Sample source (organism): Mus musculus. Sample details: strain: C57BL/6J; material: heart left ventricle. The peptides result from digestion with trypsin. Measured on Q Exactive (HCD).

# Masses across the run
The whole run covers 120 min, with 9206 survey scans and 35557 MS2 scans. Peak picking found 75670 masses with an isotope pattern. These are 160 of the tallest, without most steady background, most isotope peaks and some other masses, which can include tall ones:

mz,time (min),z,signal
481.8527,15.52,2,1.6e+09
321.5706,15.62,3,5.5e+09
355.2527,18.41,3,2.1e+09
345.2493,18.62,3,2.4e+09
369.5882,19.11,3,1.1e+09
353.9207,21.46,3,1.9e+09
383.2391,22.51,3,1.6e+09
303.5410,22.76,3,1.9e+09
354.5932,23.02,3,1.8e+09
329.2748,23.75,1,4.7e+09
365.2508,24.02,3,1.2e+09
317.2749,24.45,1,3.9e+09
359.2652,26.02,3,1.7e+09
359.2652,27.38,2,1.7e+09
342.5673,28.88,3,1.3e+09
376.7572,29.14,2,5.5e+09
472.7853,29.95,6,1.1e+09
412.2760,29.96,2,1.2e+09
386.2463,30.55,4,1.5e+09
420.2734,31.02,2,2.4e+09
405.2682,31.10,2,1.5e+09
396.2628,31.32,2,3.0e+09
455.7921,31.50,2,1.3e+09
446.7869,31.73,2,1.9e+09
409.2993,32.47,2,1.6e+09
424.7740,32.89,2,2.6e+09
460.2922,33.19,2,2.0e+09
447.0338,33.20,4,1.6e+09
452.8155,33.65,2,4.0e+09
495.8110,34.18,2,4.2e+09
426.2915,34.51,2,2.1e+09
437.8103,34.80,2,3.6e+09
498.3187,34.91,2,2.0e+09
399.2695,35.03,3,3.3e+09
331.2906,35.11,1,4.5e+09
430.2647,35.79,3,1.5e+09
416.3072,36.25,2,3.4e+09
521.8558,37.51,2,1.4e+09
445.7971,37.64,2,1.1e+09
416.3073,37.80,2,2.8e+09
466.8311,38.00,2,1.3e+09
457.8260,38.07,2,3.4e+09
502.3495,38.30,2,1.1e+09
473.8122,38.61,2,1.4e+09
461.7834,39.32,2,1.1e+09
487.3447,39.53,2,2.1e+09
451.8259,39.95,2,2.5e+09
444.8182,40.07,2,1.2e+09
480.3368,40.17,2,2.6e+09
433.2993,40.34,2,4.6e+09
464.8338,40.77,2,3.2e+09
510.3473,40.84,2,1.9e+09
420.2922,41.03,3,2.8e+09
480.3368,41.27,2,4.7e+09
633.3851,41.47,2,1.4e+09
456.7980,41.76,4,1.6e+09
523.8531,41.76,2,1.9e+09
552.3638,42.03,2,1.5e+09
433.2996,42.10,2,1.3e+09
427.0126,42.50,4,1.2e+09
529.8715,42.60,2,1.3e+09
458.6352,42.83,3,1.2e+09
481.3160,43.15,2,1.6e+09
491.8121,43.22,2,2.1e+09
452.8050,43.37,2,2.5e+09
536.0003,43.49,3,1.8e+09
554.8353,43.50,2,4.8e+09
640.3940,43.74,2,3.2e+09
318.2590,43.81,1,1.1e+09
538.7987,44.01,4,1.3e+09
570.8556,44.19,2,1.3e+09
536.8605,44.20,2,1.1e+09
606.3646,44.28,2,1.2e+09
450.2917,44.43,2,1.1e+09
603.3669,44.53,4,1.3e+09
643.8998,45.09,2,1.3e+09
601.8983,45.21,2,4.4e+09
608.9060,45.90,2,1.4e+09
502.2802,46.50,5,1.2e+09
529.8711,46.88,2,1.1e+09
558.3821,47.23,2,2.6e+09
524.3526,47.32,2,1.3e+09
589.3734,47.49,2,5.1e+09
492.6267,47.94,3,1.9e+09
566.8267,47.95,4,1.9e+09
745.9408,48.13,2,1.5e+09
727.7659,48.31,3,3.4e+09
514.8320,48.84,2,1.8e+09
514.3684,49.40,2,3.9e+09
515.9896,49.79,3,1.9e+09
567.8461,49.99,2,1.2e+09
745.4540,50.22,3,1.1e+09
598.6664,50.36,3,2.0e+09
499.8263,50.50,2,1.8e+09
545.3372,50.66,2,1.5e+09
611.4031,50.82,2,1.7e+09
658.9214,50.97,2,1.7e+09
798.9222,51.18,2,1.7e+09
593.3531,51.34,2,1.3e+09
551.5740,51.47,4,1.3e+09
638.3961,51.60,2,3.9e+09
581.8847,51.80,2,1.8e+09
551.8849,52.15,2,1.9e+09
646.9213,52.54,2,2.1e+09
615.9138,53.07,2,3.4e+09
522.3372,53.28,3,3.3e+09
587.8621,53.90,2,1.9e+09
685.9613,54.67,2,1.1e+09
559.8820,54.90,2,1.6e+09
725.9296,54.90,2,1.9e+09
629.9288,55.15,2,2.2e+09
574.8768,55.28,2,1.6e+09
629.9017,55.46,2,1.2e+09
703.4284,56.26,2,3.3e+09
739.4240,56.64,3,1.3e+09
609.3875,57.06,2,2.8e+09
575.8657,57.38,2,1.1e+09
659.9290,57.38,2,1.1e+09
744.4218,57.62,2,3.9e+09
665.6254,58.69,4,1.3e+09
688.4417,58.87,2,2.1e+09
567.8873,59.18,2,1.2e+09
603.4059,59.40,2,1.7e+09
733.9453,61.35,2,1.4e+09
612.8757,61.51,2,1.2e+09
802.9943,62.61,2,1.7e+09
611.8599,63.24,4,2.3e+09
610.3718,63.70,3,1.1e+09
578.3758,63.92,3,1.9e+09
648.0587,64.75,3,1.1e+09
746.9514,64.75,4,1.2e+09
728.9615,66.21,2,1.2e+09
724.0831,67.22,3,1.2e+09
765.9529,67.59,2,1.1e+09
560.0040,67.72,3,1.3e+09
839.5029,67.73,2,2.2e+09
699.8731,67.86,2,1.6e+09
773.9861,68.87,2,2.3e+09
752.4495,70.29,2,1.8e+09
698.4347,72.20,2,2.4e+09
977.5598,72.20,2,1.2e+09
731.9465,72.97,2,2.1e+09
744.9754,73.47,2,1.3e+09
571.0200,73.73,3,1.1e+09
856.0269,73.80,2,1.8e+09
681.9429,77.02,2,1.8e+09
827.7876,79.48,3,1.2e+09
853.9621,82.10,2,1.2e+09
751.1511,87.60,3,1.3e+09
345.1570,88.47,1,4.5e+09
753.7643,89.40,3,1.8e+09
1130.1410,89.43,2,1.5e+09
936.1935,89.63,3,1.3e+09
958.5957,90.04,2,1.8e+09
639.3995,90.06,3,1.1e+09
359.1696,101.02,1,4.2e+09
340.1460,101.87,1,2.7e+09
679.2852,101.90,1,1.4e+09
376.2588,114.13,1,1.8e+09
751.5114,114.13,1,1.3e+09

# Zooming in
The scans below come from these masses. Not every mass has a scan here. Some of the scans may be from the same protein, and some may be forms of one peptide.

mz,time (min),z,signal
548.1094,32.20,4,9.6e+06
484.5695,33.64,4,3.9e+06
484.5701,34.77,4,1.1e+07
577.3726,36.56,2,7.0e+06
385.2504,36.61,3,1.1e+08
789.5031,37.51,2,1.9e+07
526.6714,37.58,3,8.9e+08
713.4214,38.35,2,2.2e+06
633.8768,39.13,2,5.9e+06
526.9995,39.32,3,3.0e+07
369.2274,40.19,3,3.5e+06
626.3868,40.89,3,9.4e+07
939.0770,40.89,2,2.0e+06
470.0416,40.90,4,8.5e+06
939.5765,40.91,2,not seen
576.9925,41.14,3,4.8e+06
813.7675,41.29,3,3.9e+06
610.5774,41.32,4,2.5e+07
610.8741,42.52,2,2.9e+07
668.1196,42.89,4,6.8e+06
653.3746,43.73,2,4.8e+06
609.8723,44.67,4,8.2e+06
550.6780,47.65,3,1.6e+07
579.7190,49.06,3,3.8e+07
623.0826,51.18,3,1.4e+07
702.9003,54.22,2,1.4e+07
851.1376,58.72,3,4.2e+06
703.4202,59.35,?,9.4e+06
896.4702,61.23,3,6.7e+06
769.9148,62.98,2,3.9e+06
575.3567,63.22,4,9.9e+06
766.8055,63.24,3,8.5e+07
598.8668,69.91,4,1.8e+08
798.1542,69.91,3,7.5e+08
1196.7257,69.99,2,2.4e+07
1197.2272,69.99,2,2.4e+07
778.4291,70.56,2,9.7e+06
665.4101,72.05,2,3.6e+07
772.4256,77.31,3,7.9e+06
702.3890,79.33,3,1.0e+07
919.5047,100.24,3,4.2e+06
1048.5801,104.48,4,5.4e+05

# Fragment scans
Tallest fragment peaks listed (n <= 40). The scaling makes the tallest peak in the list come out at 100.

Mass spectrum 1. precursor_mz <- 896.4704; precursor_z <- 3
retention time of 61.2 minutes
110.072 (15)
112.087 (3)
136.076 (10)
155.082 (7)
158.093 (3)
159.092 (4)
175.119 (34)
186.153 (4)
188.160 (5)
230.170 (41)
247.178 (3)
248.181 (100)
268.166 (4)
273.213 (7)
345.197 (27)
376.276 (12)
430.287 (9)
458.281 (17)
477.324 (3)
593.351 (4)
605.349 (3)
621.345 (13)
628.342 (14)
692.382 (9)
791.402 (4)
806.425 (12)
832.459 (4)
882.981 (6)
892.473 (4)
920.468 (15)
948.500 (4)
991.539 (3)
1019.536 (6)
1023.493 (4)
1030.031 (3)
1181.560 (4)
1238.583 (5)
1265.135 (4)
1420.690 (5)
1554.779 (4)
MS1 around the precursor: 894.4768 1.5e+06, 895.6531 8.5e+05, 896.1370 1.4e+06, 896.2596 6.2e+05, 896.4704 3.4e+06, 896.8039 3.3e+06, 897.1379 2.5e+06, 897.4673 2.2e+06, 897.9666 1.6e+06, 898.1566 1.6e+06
Best match: no reliable match

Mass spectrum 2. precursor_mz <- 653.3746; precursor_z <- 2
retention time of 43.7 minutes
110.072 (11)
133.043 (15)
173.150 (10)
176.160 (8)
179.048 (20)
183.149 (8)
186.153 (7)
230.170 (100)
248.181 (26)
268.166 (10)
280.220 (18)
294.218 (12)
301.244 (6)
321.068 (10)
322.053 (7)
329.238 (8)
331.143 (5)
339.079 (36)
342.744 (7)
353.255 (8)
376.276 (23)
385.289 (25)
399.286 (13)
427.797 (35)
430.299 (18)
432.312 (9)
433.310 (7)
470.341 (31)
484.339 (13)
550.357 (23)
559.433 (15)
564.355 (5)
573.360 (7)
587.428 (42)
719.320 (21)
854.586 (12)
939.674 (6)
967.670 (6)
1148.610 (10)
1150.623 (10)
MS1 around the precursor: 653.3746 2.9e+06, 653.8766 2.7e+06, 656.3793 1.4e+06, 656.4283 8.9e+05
Best match: (+229.16)-K(+229.16)PIGLC(+57.02)C(+57.02)
Conf.: probable
Annotated peaks:
  133.04 C(cam) immonium
  179.05 y1
  230.17 whole tag
  268.17 internal PIG
  321.07 y2-H2O
  331.14 internal GLC(+57.02)
  339.08 y2
  427.80 b4^2+
  484.34 b5^2+
  559.43 a1
  564.36 b6^2+
  587.43 b1
  719.32 y6
  854.59 b4
  939.67 a5
  967.67 b5

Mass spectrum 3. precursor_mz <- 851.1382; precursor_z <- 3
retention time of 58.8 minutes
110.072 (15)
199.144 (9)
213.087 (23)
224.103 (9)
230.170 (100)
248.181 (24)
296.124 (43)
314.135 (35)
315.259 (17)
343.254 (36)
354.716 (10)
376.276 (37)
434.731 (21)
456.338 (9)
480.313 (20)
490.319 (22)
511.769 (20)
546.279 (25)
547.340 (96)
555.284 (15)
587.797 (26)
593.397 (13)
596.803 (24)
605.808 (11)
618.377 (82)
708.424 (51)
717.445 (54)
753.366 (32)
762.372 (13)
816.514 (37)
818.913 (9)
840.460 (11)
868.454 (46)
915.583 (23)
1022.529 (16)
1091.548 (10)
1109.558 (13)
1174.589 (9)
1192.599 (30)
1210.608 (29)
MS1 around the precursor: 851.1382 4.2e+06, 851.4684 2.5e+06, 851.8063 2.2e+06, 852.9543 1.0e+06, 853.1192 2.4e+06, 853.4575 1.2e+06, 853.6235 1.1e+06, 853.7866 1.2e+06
Best match: (+229.16)-IHLDC(+57.02)PGSTPDTIVVVAGNK(+229.16)
Conf.: secure
Annotated peaks:
  110.07 H immonium
  199.14 internal VV
  213.09 internal PD
  230.17 whole tag
  296.12 internal TPD-H2O
  314.14 internal TPD
  315.26 a1
  343.25 b1
  354.72 b4^2+
  376.28 y1
  434.73 b5^2+
  480.31 b2
  490.32 y2
  511.77 b7^2+
  546.28 b8-H2O^2+
  547.34 y3
  555.28 b8^2+
  593.40 b3
  596.80 b9-H2O^2+
  605.81 b9^2+
  618.38 y4
  708.42 b4
  717.45 y5
  753.37 b12-H2O^2+
  762.37 b12^2+
  816.51 y6
  818.91 b13^2+
  840.46 a5
  868.45 b5
  915.58 y7
  1022.53 b7
  1091.55 b8-H2O
  1109.56 b8
  1192.60 b9-H2O
  1210.61 b9

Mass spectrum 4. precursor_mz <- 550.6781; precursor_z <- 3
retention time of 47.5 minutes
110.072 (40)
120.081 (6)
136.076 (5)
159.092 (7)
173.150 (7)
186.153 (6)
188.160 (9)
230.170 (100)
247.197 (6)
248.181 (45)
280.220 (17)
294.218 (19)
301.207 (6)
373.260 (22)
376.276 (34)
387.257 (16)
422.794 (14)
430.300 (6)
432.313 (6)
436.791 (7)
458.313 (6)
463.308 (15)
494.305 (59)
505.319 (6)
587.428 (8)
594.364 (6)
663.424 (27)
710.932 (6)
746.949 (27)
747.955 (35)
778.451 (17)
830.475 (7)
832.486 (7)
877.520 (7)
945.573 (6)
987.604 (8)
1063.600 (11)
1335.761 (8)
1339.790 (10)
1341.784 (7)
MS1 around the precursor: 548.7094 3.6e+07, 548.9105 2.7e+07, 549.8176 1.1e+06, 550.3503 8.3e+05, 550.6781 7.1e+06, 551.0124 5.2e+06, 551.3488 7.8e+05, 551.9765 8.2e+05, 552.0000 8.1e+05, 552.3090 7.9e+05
Best match: (+229.16)-K(+229.16)WVDLSSK(+229.16)
Conf.: secure
Annotated peaks:
  159.09 W immonium
  230.17 whole tag
  294.22 b1^2+
  376.28 y1
  387.26 b2^2+
  436.79 b3^2+
  463.31 y2
  494.31 b4^2+
  587.43 b1
  594.36 b6^2+
  663.42 y4
  778.45 y5
  877.52 y6
  987.60 b4
  1063.60 y7

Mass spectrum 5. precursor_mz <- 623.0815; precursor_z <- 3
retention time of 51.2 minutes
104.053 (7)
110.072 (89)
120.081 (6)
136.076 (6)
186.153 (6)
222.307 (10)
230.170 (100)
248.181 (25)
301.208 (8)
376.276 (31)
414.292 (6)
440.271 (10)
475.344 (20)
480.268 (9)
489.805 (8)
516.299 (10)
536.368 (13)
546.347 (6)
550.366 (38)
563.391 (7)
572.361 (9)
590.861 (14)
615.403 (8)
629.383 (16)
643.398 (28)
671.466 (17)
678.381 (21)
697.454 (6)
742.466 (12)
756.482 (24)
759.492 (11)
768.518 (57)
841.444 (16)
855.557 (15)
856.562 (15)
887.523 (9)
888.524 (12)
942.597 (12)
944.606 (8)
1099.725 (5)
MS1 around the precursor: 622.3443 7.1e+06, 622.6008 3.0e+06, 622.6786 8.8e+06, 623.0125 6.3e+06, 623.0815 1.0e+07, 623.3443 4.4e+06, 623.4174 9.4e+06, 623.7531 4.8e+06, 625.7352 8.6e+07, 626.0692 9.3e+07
Best match: (+229.16)-AGASLLK(+229.16)PPVVK(+229.16)
Conf.: secure
Annotated peaks:
  230.17 whole tag
  301.21 b1
  376.28 y1
  475.34 y2
  516.30 b4
  550.37 b7^2+
  563.39 y6^2+
  629.38 b5
  671.47 y4
  742.47 b6
  768.52 y5
  1099.73 b7

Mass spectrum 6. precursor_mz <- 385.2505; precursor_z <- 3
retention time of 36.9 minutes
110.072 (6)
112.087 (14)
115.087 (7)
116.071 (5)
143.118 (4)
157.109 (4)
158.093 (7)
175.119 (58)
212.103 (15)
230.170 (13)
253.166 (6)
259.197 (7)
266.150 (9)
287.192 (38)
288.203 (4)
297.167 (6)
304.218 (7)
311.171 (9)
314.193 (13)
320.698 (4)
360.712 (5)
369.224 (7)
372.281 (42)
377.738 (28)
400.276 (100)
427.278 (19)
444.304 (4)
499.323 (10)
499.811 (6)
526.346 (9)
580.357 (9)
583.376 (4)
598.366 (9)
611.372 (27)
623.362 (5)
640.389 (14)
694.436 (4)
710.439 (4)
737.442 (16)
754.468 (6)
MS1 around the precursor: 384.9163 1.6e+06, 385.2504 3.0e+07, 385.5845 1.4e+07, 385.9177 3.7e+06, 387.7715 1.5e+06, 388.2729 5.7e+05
Best match: (+229.16)-GIPNVLRR
Conf.: secure
Annotated peaks:
  112.09 R-NH3 immonium
  157.11 y1-H2O
  158.09 y1-NH3
  175.12 y1
  212.10 internal PN
  230.17 whole tag
  259.20 a1
  287.19 b1
  311.17 internal PNV
  314.19 y2-NH3
  320.70 y5-NH3^2+
  369.22 y6-NH3^2+
  372.28 a2
  377.74 y6^2+
  400.28 b2
  427.28 y3-NH3
  444.30 y3
  526.35 y4-NH3
  580.36 internal PNVLR
  583.38 a4
  611.37 b4
  640.39 y5-NH3
  710.44 b5
  737.44 y6-NH3
  754.47 y6

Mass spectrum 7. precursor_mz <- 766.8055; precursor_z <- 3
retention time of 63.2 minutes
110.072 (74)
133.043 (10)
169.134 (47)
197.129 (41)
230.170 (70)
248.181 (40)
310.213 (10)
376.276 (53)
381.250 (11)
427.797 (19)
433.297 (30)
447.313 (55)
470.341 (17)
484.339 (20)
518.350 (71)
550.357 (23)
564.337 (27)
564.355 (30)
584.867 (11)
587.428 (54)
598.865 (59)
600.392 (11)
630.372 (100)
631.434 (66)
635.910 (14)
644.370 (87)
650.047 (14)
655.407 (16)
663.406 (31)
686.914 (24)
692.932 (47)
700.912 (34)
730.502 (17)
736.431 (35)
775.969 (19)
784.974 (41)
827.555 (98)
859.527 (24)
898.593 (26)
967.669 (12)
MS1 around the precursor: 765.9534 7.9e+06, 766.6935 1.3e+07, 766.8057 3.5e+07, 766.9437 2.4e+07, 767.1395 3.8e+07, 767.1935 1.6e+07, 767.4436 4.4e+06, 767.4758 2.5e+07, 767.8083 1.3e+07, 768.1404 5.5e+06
Compared with scan 2, the neutral mass is about 992.66 Da heavier. Recurring here: that scan's b1, b4^2+, b5, b5^2+ and b6^2+.
Best match: (+229.16)-K(+229.16)PIGLC(+57.02)C(+57.02)IAPVLAAK(+229.16)
Conf.: secure
Annotated peaks:
  133.04 C(cam) immonium
  169.13 internal PV-CO
  197.13 internal PV
  230.17 whole tag
  310.21 internal PVL
  376.28 y1
  381.25 internal PIGL
  427.80 b4^2+
  447.31 y2
  484.34 b5^2+
  518.35 y3
  564.36 b6^2+
  587.43 b1
  631.43 y4
  644.37 b7^2+
  700.91 b8^2+
  730.50 y5
  736.43 b9^2+
  827.56 y6
  898.59 y7
  967.67 b5

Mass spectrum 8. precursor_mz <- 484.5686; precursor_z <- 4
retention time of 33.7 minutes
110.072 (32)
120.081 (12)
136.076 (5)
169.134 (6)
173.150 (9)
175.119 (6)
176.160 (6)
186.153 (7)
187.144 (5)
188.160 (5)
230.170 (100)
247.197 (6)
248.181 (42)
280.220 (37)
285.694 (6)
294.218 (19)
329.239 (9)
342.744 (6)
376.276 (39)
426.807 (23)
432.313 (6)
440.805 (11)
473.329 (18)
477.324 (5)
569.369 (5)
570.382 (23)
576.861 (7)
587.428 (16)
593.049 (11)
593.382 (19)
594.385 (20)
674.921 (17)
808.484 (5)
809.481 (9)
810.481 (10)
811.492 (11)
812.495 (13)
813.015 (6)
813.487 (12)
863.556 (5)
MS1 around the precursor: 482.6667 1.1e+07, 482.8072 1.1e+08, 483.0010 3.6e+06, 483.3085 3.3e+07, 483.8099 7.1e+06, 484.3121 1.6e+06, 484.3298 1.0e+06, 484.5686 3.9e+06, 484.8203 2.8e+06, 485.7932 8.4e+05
Best match: (+229.16)-K(+229.16)PVSAFNK(+229.16)K(+229.16)
Conf.: probable
Annotated peaks:
  120.08 F immonium
  230.17 whole tag
  294.22 b1^2+
  342.74 b2^2+
  376.28 y1
  576.86 y6^2+
  587.43 b1
  674.92 y8^2+

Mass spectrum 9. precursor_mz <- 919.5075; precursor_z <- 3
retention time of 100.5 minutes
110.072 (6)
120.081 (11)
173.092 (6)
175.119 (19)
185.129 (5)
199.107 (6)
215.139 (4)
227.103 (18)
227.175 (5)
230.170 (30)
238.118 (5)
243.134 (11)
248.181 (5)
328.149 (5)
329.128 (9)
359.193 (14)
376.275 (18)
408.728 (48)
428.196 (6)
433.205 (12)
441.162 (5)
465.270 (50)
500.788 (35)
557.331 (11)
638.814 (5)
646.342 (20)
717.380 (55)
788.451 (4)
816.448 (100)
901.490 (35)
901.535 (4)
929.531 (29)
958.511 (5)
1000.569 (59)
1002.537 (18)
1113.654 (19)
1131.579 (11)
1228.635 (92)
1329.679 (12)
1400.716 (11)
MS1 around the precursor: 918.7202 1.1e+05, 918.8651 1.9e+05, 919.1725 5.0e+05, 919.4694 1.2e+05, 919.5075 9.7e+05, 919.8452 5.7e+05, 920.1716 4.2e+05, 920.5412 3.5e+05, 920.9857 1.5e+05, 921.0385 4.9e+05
Best match: (+229.16)-MGVEAVIALLEATPETPAC(+57.02)VVSLR selected as M+1
Conf.: secure
Annotated peaks:
  173.09 internal AT
  175.12 y1
  185.13 internal IA
  199.11 internal TP
  215.14 internal LE-CO
  227.10 internal PE
  227.18 internal LL
  230.17 whole tag
  243.13 internal LE
  328.15 internal TPE
  329.13 internal PAC(+57.02)
  428.20 internal PAC(+57.02)V
  646.34 b4
  717.38 b5
  788.45 a6
  816.45 b6
  901.49 y8
  901.54 a7
  929.53 b7
  1000.57 b8
  1002.54 y9
  1113.65 b9
  1131.58 y10
  1228.64 y11
  1329.68 y12
  1400.72 y13

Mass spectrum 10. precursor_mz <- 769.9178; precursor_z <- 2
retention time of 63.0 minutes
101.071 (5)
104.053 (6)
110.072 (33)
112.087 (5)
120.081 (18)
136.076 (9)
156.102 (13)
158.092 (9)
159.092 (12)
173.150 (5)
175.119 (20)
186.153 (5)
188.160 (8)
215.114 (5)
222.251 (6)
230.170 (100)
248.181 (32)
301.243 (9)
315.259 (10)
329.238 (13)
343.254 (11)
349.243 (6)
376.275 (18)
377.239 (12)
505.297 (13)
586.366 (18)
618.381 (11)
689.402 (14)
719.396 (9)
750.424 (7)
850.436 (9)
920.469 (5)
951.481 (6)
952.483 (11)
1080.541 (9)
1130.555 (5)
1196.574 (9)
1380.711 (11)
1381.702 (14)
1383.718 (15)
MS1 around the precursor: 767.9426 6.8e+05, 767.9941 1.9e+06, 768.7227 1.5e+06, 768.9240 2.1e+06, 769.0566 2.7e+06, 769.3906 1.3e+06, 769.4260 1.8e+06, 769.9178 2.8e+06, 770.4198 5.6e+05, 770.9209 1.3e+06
Best match: (+229.16)-LSSMAMISGLSGR
Conf.: probable
Annotated peaks:
  104.05 M immonium
  112.09 R-NH3 immonium
  158.09 y1-NH3
  175.12 y1
  215.11 y2-NH3
  230.17 whole tag
  315.26 a1
  343.25 b1
  719.40 b5
  850.44 b6
  1196.57 y12

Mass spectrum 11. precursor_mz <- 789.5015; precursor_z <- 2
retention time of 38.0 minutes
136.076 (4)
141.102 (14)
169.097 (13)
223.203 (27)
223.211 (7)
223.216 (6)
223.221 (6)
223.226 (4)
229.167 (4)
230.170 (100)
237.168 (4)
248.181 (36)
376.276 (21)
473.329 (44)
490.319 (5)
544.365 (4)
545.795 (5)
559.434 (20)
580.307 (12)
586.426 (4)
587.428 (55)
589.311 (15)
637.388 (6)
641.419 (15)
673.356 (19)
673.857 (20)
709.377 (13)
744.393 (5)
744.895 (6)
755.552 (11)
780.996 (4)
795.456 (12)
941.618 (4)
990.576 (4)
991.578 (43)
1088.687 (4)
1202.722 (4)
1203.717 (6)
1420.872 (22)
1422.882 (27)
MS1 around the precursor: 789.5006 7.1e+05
Best match: (+229.16)-K(+229.16)PVSAFNK(+229.16)
Conf.: secure
Annotated peaks:
  230.17 whole tag
  376.28 y1
  490.32 y2
  559.43 a1
  587.43 b1
  637.39 y3
  755.55 a3
  781.00 p-NH3^2+
  795.46 y5
  941.62 b5
  991.58 y7
  1088.69 b6
  1202.72 b7
  1203.72 b7 M+1

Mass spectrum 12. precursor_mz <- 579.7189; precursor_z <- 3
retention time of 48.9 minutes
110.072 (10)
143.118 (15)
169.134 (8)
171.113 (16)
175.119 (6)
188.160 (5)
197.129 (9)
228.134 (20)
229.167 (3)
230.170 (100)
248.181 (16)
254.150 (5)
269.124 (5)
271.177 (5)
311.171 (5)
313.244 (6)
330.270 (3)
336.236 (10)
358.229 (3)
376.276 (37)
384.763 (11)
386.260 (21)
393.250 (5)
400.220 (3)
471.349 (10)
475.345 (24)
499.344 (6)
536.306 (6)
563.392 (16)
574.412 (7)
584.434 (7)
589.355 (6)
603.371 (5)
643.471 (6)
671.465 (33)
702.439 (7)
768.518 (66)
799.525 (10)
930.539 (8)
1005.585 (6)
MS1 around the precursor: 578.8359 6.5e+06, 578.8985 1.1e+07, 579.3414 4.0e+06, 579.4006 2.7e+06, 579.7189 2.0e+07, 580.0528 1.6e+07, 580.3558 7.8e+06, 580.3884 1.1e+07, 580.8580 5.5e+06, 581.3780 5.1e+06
Compared with scan 5, the neutral mass is about 130.09 Da lighter. Recurring here: scan 5's y1, y2, y4, y5 and y6^2+.
Best match: VAGASLLK(+229.16)PPVVK(+229.16)
Conf.: secure
Annotated peaks:
  143.12 a2
  169.13 internal PV-CO
  171.11 b2
  197.13 internal PV
  228.13 b3
  230.17 whole tag
  336.24 y4^2+
  376.28 y1
  384.76 y5^2+
  393.25 internal PPVV
  471.35 internal LK(+229.16)
  475.35 y2
  563.39 y6^2+
  574.41 y3
  584.43 internal LLK(+229.16)
  671.47 y4
  768.52 y5

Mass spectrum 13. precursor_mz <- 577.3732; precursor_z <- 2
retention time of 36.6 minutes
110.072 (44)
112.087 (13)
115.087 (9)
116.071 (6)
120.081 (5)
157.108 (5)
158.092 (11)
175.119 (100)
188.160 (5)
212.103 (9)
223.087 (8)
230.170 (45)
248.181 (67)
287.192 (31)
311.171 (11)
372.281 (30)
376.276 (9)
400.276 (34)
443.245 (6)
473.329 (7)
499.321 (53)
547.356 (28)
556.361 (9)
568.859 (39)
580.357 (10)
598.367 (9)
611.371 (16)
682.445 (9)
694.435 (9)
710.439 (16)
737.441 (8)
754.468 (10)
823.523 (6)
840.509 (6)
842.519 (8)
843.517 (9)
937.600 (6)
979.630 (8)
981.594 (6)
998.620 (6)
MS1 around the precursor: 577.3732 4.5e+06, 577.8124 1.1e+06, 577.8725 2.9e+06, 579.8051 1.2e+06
Same neutral mass as scan 6, at another charge and at about the same time. Recurring here: scan 6's b1, b2, b4, b5, y1 and y6.
Best match: (+229.16)-GIPNVLRR
Conf.: secure
Annotated peaks:
  112.09 R-NH3 immonium
  157.11 y1-H2O
  158.09 y1-NH3
  175.12 y1
  212.10 internal PN
  230.17 whole tag
  287.19 b1
  311.17 internal PNV
  372.28 a2
  400.28 b2
  568.86 p-NH3^2+
  580.36 internal PNVLR
  611.37 b4
  682.45 a5
  710.44 b5
  737.44 y6-NH3
  754.47 y6
  823.52 b6
  979.63 b7

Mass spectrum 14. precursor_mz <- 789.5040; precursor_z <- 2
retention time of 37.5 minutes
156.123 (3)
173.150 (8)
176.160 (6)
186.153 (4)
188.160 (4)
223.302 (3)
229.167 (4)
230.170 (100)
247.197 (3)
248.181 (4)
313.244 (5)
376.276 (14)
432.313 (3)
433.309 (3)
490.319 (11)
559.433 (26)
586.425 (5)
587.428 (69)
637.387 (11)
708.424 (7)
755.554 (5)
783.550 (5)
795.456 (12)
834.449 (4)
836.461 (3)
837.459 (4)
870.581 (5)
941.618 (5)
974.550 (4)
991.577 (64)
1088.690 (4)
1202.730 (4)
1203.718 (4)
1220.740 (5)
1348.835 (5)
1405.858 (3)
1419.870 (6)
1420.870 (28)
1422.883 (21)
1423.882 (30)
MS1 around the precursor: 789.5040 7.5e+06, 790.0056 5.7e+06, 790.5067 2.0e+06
The same precursor as scan 11. Recurring here: that scan's b5, b6, b7, y1, y2, y3, y5 and y7.
Best match: (+229.16)-K(+229.16)PVSAFNK(+229.16)
Conf.: secure
Annotated peaks:
  230.17 whole tag
  376.28 y1
  490.32 y2
  559.43 a1
  587.43 b1
  637.39 y3
  708.42 y4
  755.55 a3
  783.55 b3
  795.46 y5
  870.58 b4
  941.62 b5
  974.55 y7-NH3
  991.58 y7
  1088.69 b6
  1202.73 b7

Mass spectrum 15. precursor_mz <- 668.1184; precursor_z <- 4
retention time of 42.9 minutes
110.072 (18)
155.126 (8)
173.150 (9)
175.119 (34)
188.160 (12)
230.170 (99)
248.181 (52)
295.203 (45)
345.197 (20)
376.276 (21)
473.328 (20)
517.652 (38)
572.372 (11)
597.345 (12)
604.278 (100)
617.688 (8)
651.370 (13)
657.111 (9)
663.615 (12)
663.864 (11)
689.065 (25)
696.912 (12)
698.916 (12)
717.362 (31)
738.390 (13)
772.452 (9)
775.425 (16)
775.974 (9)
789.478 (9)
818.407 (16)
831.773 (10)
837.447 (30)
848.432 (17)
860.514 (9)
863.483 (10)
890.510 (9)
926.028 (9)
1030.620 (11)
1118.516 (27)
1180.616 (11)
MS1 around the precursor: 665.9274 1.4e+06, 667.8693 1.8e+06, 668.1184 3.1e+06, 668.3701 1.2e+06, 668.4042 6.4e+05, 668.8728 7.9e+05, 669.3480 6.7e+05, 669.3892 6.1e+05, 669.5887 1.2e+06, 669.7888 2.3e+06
Best match: (+229.16)-DGSDITANDK(+229.16)YGLAAEGK(+229.16)R selected as M+1
Conf.: secure
Annotated peaks:
  175.12 y1
  230.17 whole tag
  295.20 y3^2+
  345.20 b1
  517.65 y10^3+
  572.37 y3-NH3
  597.35 y9^2+
  604.28 b4
  617.69 y13^3+
  651.37 y14^3+
  663.62 p-NH3^4+
  663.86 p-NH3^4+ M+1
  689.07 y15^3+
  717.36 b5
  738.39 b10^2+
  772.45 y5-NH3
  775.43 y18^3+
  775.97 y10^2+
  789.48 y5
  818.41 b6
  848.43 b12^2+
  860.51 y6
  890.51 y12^2+
  926.03 y13^2+
  1030.62 y8
  1118.52 b9

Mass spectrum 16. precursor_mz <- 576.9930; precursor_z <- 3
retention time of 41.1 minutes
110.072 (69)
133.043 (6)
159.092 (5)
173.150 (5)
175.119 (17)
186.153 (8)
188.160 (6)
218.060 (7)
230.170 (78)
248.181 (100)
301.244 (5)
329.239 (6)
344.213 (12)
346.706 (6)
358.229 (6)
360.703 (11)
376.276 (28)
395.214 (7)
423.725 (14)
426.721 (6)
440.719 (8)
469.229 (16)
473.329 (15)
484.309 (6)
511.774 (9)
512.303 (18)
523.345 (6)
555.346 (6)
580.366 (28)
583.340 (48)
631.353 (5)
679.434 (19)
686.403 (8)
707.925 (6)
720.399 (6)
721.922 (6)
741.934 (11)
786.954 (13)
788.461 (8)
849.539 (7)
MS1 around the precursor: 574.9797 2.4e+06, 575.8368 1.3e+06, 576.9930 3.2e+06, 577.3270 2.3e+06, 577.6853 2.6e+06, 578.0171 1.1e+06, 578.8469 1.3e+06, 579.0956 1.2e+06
Best match: (+229.16)-NPAAHC(+57.02)GIVGFK(+229.16)
Conf.: secure
Annotated peaks:
  110.07 H immonium
  133.04 C(cam) immonium
  218.06 internal C(+57.02)G
  230.17 whole tag
  344.21 b1
  360.70 b5^2+
  376.28 y1
  440.72 b6^2+
  469.23 b7^2+
  484.31 a3
  512.30 b3
  523.35 y2
  555.35 a4
  580.37 y3
  583.34 b4
  679.43 y4
  720.40 b5
  849.54 y6

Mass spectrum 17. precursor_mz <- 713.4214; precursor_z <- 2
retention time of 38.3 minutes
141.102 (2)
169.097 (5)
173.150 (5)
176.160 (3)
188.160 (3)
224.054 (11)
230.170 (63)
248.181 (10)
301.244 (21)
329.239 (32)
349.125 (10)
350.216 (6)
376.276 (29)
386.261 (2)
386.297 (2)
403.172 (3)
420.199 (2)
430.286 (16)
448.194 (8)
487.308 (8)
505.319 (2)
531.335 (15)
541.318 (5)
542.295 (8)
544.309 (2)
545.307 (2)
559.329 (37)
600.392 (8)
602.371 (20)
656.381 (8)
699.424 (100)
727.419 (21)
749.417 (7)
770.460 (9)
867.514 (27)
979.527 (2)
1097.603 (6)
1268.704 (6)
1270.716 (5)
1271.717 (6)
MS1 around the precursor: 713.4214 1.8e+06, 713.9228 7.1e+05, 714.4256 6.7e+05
Best match: (+229.16)-VTEPAPPEK(+229.16)
Conf.: secure
Annotated peaks:
  141.10 internal PA-CO
  169.10 internal PA
  230.17 whole tag
  301.24 a1
  329.24 b1
  350.22 y4^2+
  376.28 y1
  430.29 b2
  487.31 y2-H2O
  505.32 y2
  531.34 a3
  541.32 b3-H2O
  559.33 b3
  602.37 y3
  656.38 b4
  699.42 y4
  727.42 b5
  770.46 y5
  867.51 y6
  979.53 y7-NH3
  1097.60 y8

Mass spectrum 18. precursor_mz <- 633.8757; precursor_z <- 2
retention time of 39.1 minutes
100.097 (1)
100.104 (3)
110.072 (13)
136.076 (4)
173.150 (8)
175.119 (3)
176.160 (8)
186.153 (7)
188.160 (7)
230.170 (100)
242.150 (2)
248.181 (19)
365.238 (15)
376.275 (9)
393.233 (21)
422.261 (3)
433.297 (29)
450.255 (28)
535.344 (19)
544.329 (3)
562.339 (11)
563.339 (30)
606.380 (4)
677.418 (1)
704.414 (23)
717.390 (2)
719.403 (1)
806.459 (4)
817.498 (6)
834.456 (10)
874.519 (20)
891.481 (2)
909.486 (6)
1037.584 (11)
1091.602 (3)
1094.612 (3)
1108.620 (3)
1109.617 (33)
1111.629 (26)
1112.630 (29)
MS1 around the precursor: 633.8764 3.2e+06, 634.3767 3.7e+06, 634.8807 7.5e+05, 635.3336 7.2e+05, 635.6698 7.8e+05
Best match: (+229.16)-YGLAAEGK(+229.16)
Conf.: secure
Annotated peaks:
  136.08 Y immonium
  230.17 whole tag
  242.15 internal GLA
  365.24 a1
  376.28 y1
  393.23 b1
  422.26 a2
  433.30 y2
  450.26 b2
  535.34 a3
  544.33 y3-H2O
  562.34 y3
  563.34 b3
  704.41 y5
  806.46 a6
  817.50 y6
  834.46 b6
  874.52 y7
  891.48 b7

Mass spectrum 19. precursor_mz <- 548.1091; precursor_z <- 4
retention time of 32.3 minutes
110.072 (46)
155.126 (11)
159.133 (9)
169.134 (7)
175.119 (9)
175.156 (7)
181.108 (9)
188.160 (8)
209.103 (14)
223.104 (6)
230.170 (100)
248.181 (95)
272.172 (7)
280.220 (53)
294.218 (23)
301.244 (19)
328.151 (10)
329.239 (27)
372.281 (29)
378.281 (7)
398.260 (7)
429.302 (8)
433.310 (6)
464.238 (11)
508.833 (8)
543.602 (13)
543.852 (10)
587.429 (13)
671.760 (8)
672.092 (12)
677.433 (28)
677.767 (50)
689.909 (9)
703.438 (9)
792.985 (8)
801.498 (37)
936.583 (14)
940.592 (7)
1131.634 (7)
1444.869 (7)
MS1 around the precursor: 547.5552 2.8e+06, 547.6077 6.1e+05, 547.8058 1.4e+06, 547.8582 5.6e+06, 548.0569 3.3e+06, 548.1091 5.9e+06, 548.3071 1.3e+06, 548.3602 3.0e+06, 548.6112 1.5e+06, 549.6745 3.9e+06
Best match: (+229.16)-K(+229.16)PVSAFNK(+229.16)K(+229.16)PR selected as M+1
Conf.: favoured
Annotated peaks:
  175.12 y1
  230.17 whole tag
  272.17 y2
  294.22 b1^2+
  543.60 p-NH3^4+
  543.85 p-NH3^4+ M+1
  587.43 b1
  703.44 y8^2+
  792.99 y10-NH3^2+
  801.50 y10^2+

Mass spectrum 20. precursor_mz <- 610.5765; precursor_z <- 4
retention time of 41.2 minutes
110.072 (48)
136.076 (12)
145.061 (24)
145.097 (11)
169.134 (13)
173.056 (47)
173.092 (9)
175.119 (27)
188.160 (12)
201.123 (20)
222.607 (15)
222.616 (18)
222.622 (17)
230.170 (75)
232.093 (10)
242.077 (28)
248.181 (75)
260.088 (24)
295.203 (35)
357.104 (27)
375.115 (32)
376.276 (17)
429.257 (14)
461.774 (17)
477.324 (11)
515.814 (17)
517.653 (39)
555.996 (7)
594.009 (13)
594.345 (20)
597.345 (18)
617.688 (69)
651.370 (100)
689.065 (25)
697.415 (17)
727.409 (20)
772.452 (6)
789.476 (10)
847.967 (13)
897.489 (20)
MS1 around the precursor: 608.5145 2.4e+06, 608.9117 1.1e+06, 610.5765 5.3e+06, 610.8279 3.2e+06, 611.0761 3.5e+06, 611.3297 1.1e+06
Best match: DGSDITANDK(+229.16)YGLAAEGK(+229.16)R
Conf.: secure
Annotated peaks:
  136.08 Y immonium
  145.06 a2
  145.10 internal TA-CO
  173.06 b2
  173.09 internal TA
  175.12 y1
  230.17 whole tag
  232.09 a3
  242.08 b3-H2O
  260.09 b3
  295.20 y3^2+
  357.10 b4-H2O
  375.12 b4
  515.81 y8^2+
  517.65 y10^3+
  556.00 y11^3+
  594.01 y12^3+
  594.35 y12^3+ M+1
  597.35 y9^2+
  617.69 y13^3+
  651.37 y14^3+
  689.07 y15^3+
  727.41 y16^3+
  772.45 y5-NH3
  789.48 y5

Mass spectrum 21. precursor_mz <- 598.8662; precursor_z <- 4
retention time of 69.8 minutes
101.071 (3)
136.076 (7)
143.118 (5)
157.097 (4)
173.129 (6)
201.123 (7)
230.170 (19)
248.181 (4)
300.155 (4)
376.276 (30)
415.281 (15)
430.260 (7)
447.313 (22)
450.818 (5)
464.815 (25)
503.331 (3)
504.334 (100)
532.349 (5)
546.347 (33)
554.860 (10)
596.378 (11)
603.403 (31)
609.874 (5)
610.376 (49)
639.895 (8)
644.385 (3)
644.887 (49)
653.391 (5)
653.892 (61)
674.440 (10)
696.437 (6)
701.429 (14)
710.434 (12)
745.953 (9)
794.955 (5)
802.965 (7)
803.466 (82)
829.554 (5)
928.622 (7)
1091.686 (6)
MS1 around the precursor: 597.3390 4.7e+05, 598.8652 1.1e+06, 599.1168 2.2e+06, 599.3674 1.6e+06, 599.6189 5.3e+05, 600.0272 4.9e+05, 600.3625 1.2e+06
Best match: (+229.16)-K(+229.16)LEVYQSIADLAVGAK(+229.16)
Conf.: secure
Annotated peaks:
  101.07 Q immonium
  136.08 Y immonium
  157.10 internal VG
  173.13 internal SI-CO
  201.12 internal SI
  230.17 whole tag
  300.16 internal IAD
  376.28 y1
  415.28 b3^2+
  447.31 y2
  464.82 b4^2+
  504.33 y3
  546.35 b5^2+
  603.40 y4
  610.38 b6^2+
  644.89 b7-H2O^2+
  653.89 b7^2+
  674.44 y5
  701.43 b8-H2O^2+
  710.43 b8^2+
  745.95 b9^2+
  794.96 b10-NH3^2+
  803.47 b10^2+
  829.55 b3
  928.62 b4
  1091.69 b5

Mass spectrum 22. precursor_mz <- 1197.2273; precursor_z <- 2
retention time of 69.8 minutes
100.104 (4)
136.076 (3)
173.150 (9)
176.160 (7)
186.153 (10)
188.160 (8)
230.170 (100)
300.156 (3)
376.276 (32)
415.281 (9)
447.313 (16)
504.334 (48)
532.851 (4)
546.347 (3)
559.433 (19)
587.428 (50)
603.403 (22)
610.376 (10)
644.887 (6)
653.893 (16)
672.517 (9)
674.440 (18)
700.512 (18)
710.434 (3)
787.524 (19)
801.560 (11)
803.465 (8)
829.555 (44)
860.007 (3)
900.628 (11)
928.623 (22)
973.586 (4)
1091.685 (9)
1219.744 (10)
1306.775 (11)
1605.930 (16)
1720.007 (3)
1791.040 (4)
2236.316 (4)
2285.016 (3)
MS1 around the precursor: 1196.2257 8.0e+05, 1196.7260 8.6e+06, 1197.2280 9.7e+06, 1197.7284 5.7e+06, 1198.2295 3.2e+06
Best match: (+229.16)-K(+229.16)LEVYQSIADLAVGAK(+229.16) selected as M+1
Conf.: secure
Annotated peaks:
  136.08 Y immonium
  230.17 whole tag
  300.16 internal IAD
  376.28 y1
  447.31 y2
  504.33 y3
  559.43 a1
  587.43 b1
  603.40 y4
  672.52 a2
  674.44 y5
  700.51 b2
  710.43 b8^2+
  787.52 y6
  801.56 a3
  803.47 b10^2+
  829.56 b3
  860.01 b11^2+
  900.63 a4
  928.62 b4
  973.59 y8
  1091.69 b5
  1219.74 b6
  1306.78 b7
  1605.93 b10

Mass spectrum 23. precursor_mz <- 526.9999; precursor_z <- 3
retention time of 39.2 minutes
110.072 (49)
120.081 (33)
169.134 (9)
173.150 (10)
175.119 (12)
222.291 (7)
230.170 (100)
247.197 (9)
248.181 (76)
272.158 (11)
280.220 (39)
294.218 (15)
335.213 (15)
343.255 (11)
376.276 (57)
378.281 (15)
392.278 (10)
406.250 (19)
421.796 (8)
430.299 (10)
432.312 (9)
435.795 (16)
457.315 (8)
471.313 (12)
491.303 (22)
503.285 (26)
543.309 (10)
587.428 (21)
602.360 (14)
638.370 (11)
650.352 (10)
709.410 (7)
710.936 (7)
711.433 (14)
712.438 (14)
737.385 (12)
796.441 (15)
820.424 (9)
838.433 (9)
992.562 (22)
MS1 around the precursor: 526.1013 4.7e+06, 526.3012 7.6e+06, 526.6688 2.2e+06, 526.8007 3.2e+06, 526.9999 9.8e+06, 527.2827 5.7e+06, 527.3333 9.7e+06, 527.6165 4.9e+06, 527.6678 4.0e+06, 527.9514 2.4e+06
Against scan 14, the neutral mass is about 0.98 Da heavier. Shared peaks include scan 14's b1 and y1. Shifted by that mass: that scan's y2 to 491.30, y3 to 638.37, y4 to 709.41, y5 to 796.44, y7 to 992.56.
Best match: (+229.16)-K(+229.16)PVSAFN(+0.98)K(+229.16)
Conf.: secure
Annotated peaks:
  120.08 F immonium
  230.17 whole tag
  294.22 b1^2+
  376.28 y1
  392.28 b3^2+
  435.80 b4^2+
  471.31 b5^2+
  491.30 y2
  587.43 b1
  602.36 b7^2+
  638.37 y3
  709.41 y4
  796.44 y5
  992.56 y7

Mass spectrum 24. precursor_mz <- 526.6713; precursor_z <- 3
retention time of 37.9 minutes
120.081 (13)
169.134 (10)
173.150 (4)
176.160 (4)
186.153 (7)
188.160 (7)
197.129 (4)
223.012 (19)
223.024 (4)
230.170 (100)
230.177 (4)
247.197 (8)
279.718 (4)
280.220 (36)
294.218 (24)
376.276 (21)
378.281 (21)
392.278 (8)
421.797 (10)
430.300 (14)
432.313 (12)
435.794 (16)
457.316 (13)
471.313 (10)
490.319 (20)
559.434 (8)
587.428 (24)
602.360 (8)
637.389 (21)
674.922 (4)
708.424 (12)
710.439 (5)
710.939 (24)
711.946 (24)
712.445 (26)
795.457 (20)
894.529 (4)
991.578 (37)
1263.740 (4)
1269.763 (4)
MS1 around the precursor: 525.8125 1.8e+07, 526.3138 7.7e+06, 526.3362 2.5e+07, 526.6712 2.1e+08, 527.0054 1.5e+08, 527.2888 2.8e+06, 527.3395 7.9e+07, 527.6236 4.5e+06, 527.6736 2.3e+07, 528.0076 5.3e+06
The same neutral mass as scan 14, in a different charge state and at about the same time. The peaks in common include scan 14's b1, y1, y2, y3, y4, y5 and y7.
Best match: (+229.16)-K(+229.16)PVSAFNK(+229.16)
Conf.: secure
Annotated peaks:
  120.08 F immonium
  230.17 whole tag
  294.22 b1^2+
  376.28 y1
  392.28 b3^2+
  435.79 b4^2+
  471.31 b5^2+
  490.32 y2
  559.43 a1
  587.43 b1
  637.39 y3
  708.42 y4
  795.46 y5
  894.53 y6
  991.58 y7

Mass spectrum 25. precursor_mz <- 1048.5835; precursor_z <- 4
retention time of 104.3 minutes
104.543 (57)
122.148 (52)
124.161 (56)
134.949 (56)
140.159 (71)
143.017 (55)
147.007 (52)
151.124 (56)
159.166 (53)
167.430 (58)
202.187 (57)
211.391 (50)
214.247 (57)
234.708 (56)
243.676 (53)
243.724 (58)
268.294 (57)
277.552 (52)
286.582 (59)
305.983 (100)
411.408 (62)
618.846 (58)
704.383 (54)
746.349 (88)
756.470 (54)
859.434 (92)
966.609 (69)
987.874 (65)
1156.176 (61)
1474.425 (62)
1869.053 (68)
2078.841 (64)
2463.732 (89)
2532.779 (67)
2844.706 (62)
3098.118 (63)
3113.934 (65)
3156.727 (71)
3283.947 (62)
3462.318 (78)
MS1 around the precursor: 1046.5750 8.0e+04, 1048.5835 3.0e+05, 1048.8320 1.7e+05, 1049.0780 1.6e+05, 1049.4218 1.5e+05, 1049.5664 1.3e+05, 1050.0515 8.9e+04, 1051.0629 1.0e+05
Best match: (+229.16)-SAQDDIFTQAVNMAGLPAVSVPVALSNQGLPIGLQLIGR selected as M+1
Conf.: uncertain
Annotated peaks:
  746.35 b5
  756.47 y7
  859.43 b6
  966.61 y9

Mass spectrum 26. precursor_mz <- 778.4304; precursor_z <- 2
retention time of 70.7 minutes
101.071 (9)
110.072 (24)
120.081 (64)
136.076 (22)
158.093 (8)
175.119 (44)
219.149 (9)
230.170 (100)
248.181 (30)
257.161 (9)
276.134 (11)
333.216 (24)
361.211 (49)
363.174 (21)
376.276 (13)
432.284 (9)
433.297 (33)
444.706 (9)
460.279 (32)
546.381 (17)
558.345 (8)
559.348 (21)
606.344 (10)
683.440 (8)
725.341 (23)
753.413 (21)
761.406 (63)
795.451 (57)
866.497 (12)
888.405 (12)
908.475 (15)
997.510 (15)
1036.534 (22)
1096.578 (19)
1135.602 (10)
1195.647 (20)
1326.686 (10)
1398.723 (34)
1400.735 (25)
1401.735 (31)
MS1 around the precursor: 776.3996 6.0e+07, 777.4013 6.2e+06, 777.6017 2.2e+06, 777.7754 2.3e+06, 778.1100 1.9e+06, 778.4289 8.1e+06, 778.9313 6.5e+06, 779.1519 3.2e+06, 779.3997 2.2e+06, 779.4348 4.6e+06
Best match: (+229.16)-MVVSDFQVFVR
Conf.: secure
Annotated peaks:
  101.07 Q immonium
  120.08 F immonium
  158.09 y1-NH3
  175.12 y1
  230.17 whole tag
  257.16 y2-NH3
  276.13 internal FQ
  333.22 a1
  361.21 b1
  432.28 a2
  460.28 b2
  559.35 b3
  761.41 b5
  795.45 y6
  908.48 b6
  997.51 y8
  1036.53 b7
  1096.58 y9
  1135.60 b8
  1195.65 y10

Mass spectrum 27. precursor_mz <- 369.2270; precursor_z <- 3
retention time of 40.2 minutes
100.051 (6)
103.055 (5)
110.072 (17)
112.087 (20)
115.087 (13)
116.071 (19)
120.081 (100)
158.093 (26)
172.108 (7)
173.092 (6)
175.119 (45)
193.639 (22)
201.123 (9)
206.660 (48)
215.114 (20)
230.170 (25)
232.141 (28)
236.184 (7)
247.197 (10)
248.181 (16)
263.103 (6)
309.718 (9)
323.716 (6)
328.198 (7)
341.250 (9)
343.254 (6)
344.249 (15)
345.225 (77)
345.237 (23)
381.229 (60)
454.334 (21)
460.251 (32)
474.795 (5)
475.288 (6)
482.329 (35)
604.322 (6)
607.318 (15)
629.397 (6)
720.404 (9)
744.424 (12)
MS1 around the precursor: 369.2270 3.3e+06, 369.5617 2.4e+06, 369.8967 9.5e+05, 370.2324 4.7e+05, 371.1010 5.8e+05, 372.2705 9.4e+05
Best match: (+229.16)-RIFDLGR
Conf.: secure
Annotated peaks:
  112.09 R-NH3 immonium
  120.08 F immonium
  158.09 y1-NH3
  175.12 y1
  193.64 b1^2+
  215.11 y2-NH3
  230.17 whole tag
  232.14 y2
  263.10 internal FD
  323.72 b3^2+
  328.20 y3-NH3
  345.23 y3
  381.23 b4^2+
  460.25 y4
  482.33 b2-NH3
  607.32 y5
  629.40 b3-NH3
  720.40 y6
  744.42 b4-NH3

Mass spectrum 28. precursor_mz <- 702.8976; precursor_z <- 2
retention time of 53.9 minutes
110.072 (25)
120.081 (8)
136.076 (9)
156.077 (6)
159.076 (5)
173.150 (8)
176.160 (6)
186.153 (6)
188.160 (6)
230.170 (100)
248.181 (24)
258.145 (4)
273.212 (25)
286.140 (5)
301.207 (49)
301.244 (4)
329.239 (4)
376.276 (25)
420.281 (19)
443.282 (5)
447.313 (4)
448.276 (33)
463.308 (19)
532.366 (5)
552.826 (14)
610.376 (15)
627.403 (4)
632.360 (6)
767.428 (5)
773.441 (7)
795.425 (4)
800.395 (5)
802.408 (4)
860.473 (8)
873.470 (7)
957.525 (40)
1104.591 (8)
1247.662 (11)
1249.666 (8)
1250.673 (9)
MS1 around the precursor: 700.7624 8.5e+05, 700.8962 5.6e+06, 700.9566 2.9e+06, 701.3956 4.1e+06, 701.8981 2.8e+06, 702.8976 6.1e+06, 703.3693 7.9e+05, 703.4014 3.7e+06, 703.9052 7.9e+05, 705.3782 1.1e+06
Best match: (+229.16)-AFPSYFSK(+229.16)
Conf.: secure
Annotated peaks:
  120.08 F immonium
  136.08 Y immonium
  230.17 whole tag
  273.21 a1
  301.21 b1
  376.28 y1
  420.28 a2
  448.28 b2
  463.31 y2
  610.38 y3
  632.36 b4
  767.43 a5
  773.44 y4
  795.43 b5
  860.47 y5
  957.53 y6
  1104.59 y7

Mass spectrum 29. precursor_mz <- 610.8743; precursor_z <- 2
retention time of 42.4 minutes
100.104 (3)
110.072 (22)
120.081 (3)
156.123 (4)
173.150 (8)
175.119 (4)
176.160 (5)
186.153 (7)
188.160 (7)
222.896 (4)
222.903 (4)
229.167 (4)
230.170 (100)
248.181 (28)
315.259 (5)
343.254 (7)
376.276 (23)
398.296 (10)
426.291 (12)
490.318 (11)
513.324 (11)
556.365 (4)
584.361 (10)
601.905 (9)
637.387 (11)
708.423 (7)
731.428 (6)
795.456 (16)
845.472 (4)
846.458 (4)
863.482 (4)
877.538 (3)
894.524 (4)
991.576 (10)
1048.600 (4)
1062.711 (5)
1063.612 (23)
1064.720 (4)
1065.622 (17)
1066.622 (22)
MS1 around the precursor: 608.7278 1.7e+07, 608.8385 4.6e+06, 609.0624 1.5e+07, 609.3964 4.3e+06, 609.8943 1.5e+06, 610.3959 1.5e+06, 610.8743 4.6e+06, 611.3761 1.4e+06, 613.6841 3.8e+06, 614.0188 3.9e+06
Relative to scan 11, this peptide measures about 357.25 Da lighter. Recurring here: that scan's y1, y2, y3 and y5. Shifted by that mass: that scan's b5 to 584.36 (b4 here), b6 to 731.43 (b5 here), b7 to 845.47 (b6 here).
Best match: (+229.16)-PVSAFNK(+229.16)
Conf.: secure
Annotated peaks:
  120.08 F immonium
  230.17 whole tag
  376.28 y1
  398.30 a2
  426.29 b2
  490.32 y2
  513.32 b3
  556.37 a4
  584.36 b4
  637.39 y3
  708.42 y4
  731.43 b5
  795.46 y5
  845.47 b6
  894.52 y6

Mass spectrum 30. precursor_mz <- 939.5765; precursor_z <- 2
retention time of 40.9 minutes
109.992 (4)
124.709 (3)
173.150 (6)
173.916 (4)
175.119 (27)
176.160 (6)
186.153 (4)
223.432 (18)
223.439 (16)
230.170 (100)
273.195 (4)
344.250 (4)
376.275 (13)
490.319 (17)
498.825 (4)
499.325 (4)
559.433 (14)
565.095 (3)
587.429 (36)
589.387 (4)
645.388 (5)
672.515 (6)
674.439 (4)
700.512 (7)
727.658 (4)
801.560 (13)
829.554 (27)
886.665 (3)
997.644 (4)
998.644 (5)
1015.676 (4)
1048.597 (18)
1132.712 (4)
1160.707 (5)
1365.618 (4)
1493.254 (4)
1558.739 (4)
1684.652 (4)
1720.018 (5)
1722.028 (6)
Best match: (+229.16)-K(+229.16)LEPAYQVNK(+229.16) selected as M+1
Conf.: secure
Annotated peaks:
  230.17 whole tag
  376.28 y1
  490.32 y2
  499.33 b5^2+
  559.43 a1
  587.43 b1
  589.39 y3
  672.52 a2
  700.51 b2
  801.56 a3
  829.55 b3
  997.64 b5
  998.64 b5 M+1
  1048.60 y7
  1132.71 a6
  1160.71 b6

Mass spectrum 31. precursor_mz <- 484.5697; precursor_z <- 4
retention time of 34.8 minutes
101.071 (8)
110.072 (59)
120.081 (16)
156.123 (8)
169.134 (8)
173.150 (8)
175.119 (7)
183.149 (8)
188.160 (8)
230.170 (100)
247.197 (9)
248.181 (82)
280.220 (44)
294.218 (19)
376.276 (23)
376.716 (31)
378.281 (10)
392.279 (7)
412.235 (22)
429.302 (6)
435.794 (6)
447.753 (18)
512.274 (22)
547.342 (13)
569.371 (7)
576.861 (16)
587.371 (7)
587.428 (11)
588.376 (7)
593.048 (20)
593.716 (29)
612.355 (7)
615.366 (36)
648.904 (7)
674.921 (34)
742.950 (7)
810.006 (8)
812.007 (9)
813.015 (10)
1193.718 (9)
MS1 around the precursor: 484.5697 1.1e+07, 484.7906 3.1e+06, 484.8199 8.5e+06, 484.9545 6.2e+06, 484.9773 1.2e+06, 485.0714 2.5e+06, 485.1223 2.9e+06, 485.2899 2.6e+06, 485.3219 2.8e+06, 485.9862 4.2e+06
Same precursor as scan 8. Recurring here: that scan's b1, b1^2+, y1, y6^2+ and y8^2+.
Best match: (+229.16)-K(+229.16)PVSAFNK(+229.16)K(+229.16)
Conf.: secure
Annotated peaks:
  120.08 F immonium
  230.17 whole tag
  294.22 b1^2+
  376.28 y1
  392.28 b3^2+
  435.79 b4^2+
  576.86 y6^2+
  587.43 b1
  674.92 y8^2+

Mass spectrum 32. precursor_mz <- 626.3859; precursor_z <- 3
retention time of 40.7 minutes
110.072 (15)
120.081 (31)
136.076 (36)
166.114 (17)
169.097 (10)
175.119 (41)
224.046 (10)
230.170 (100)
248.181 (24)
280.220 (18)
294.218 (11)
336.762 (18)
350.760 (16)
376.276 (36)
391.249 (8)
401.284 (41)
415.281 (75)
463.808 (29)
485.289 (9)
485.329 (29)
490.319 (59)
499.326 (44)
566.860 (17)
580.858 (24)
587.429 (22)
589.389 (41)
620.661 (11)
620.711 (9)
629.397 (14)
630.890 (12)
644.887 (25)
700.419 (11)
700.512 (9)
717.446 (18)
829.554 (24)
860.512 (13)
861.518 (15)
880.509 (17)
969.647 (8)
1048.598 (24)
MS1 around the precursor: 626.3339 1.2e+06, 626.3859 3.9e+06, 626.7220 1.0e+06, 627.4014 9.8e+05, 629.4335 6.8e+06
Best match: (+229.16)-K(+229.16)LEPAYQVNK(+229.16)
Conf.: secure
Annotated peaks:
  136.08 Y immonium
  169.10 internal PA
  230.17 whole tag
  294.22 b1^2+
  350.76 b2^2+
  376.28 y1
  415.28 b3^2+
  463.81 b4^2+
  490.32 y2
  499.33 b5^2+
  580.86 b6^2+
  587.43 b1
  589.39 y3
  620.71 p-NH3^3+
  644.89 b7^2+
  700.42 y4-NH3
  700.51 b2
  717.45 y4
  829.55 b3
  880.51 y5
  1048.60 y7

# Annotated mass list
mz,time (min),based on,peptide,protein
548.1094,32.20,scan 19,(+229.16)-K(+229.16)PVSAFNK(+229.16)K(+229.16)PR selected as M+1 (uncertain),"Mybpc3, if the peptide is right"
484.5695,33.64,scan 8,(+229.16)-K(+229.16)PVSAFNK(+229.16)K(+229.16),Mybpc3
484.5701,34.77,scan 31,(+229.16)-K(+229.16)PVSAFNK(+229.16)K(+229.16),Mybpc3
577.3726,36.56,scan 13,(+229.16)-GIPNVLRR,Uqcrq
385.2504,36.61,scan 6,(+229.16)-GIPNVLRR,Uqcrq
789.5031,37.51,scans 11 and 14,(+229.16)-K(+229.16)PVSAFNK(+229.16),Mybpc3
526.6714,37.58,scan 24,(+229.16)-K(+229.16)PVSAFNK(+229.16),Mybpc3
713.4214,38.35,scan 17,(+229.16)-VTEPAPPEK(+229.16),Mybpc3
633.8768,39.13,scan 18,(+229.16)-YGLAAEGK(+229.16),Mybpc3
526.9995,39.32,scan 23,(+229.16)-K(+229.16)PVSAFN(+0.98)K(+229.16),Mybpc3
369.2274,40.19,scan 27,(+229.16)-RIFDLGR,Rpl10l (or a close relative)
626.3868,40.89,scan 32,(+229.16)-K(+229.16)LEPAYQVNK(+229.16),Mybpc3
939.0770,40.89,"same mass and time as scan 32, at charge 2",(+229.16)-K(+229.16)LEPAYQVNK(+229.16),Mybpc3
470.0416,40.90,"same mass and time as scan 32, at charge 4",(+229.16)-K(+229.16)LEPAYQVNK(+229.16),Mybpc3
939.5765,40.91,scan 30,(+229.16)-K(+229.16)LEPAYQVNK(+229.16) selected as M+1,Mybpc3
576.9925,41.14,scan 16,(+229.16)-NPAAHC(+57.02)GIVGFK(+229.16),Qrsl1
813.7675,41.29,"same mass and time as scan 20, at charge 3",DGSDITANDK(+229.16)YGLAAEGK(+229.16)R,Mybpc3
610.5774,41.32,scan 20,DGSDITANDK(+229.16)YGLAAEGK(+229.16)R,Mybpc3
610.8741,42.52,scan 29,(+229.16)-PVSAFNK(+229.16),Mybpc3
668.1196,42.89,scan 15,(+229.16)-DGSDITANDK(+229.16)YGLAAEGK(+229.16)R selected as M+1,Mybpc3
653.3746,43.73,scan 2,(+229.16)-K(+229.16)PIGLC(+57.02)C(+57.02),Gatd3
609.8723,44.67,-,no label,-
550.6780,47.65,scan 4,(+229.16)-K(+229.16)WVDLSSK(+229.16),Mybpc3
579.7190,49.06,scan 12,VAGASLLK(+229.16)PPVVK(+229.16),Mybpc3
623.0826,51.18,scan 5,(+229.16)-AGASLLK(+229.16)PPVVK(+229.16),Mybpc3
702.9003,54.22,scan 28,(+229.16)-AFPSYFSK(+229.16),Uqcrq
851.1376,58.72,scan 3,(+229.16)-IHLDC(+57.02)PGSTPDTIVVVAGNK(+229.16),a variant or close relative of Mybpc3
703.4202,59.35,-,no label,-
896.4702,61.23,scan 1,no label,-
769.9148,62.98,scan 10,(+229.16)-LSSMAMISGLSGR,Mylk
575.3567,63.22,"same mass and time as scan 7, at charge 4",(+229.16)-K(+229.16)PIGLC(+57.02)C(+57.02)IAPVLAAK(+229.16),Gatd3
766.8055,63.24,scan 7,(+229.16)-K(+229.16)PIGLC(+57.02)C(+57.02)IAPVLAAK(+229.16),Gatd3
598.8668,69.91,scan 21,(+229.16)-K(+229.16)LEVYQSIADLAVGAK(+229.16),Mybpc3
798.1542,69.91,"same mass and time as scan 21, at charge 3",(+229.16)-K(+229.16)LEVYQSIADLAVGAK(+229.16),Mybpc3
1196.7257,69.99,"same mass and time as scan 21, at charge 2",(+229.16)-K(+229.16)LEVYQSIADLAVGAK(+229.16),Mybpc3
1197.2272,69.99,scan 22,(+229.16)-K(+229.16)LEVYQSIADLAVGAK(+229.16) selected as M+1,Mybpc3
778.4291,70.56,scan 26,(+229.16)-MVVSDFQVFVR,Mgll
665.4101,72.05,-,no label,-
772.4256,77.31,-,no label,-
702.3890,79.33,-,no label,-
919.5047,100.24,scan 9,(+229.16)-MGVEAVIALLEATPETPAC(+57.02)VVSLR selected as M+1,Pfkp
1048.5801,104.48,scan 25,(+229.16)-SAQDDIFTQAVNMAGLPAVSVPVALSNQGLPIGLQLIGR selected as M+1 (uncertain),"Qrsl1, if the peptide is right"

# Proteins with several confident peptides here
- Scans 2 and 7: 2 peptides of Glutamine amidotransferase-like class 1 domain-containing protein 3, mitochondrial (Gatd3, Q9D172). These scans cover residues 169-183 of its 266 residues.
- Scans 3, 4, 5, 8, 11, 12, 14, 15, 17, 18, 20, 21, 22, 23, 24, 29, 30, 31 and 32: 12 peptides of Myosin-binding protein C, cardiac-type (Mybpc3, O70468) or of its close relatives. Scan 19 may belong here too.
- Scans 6, 13 and 28: 2 peptides of Cytochrome b-c1 complex subunit 8 (Uqcrq, Q9CQ69). These scans cover residues 26-41 of its 82 residues.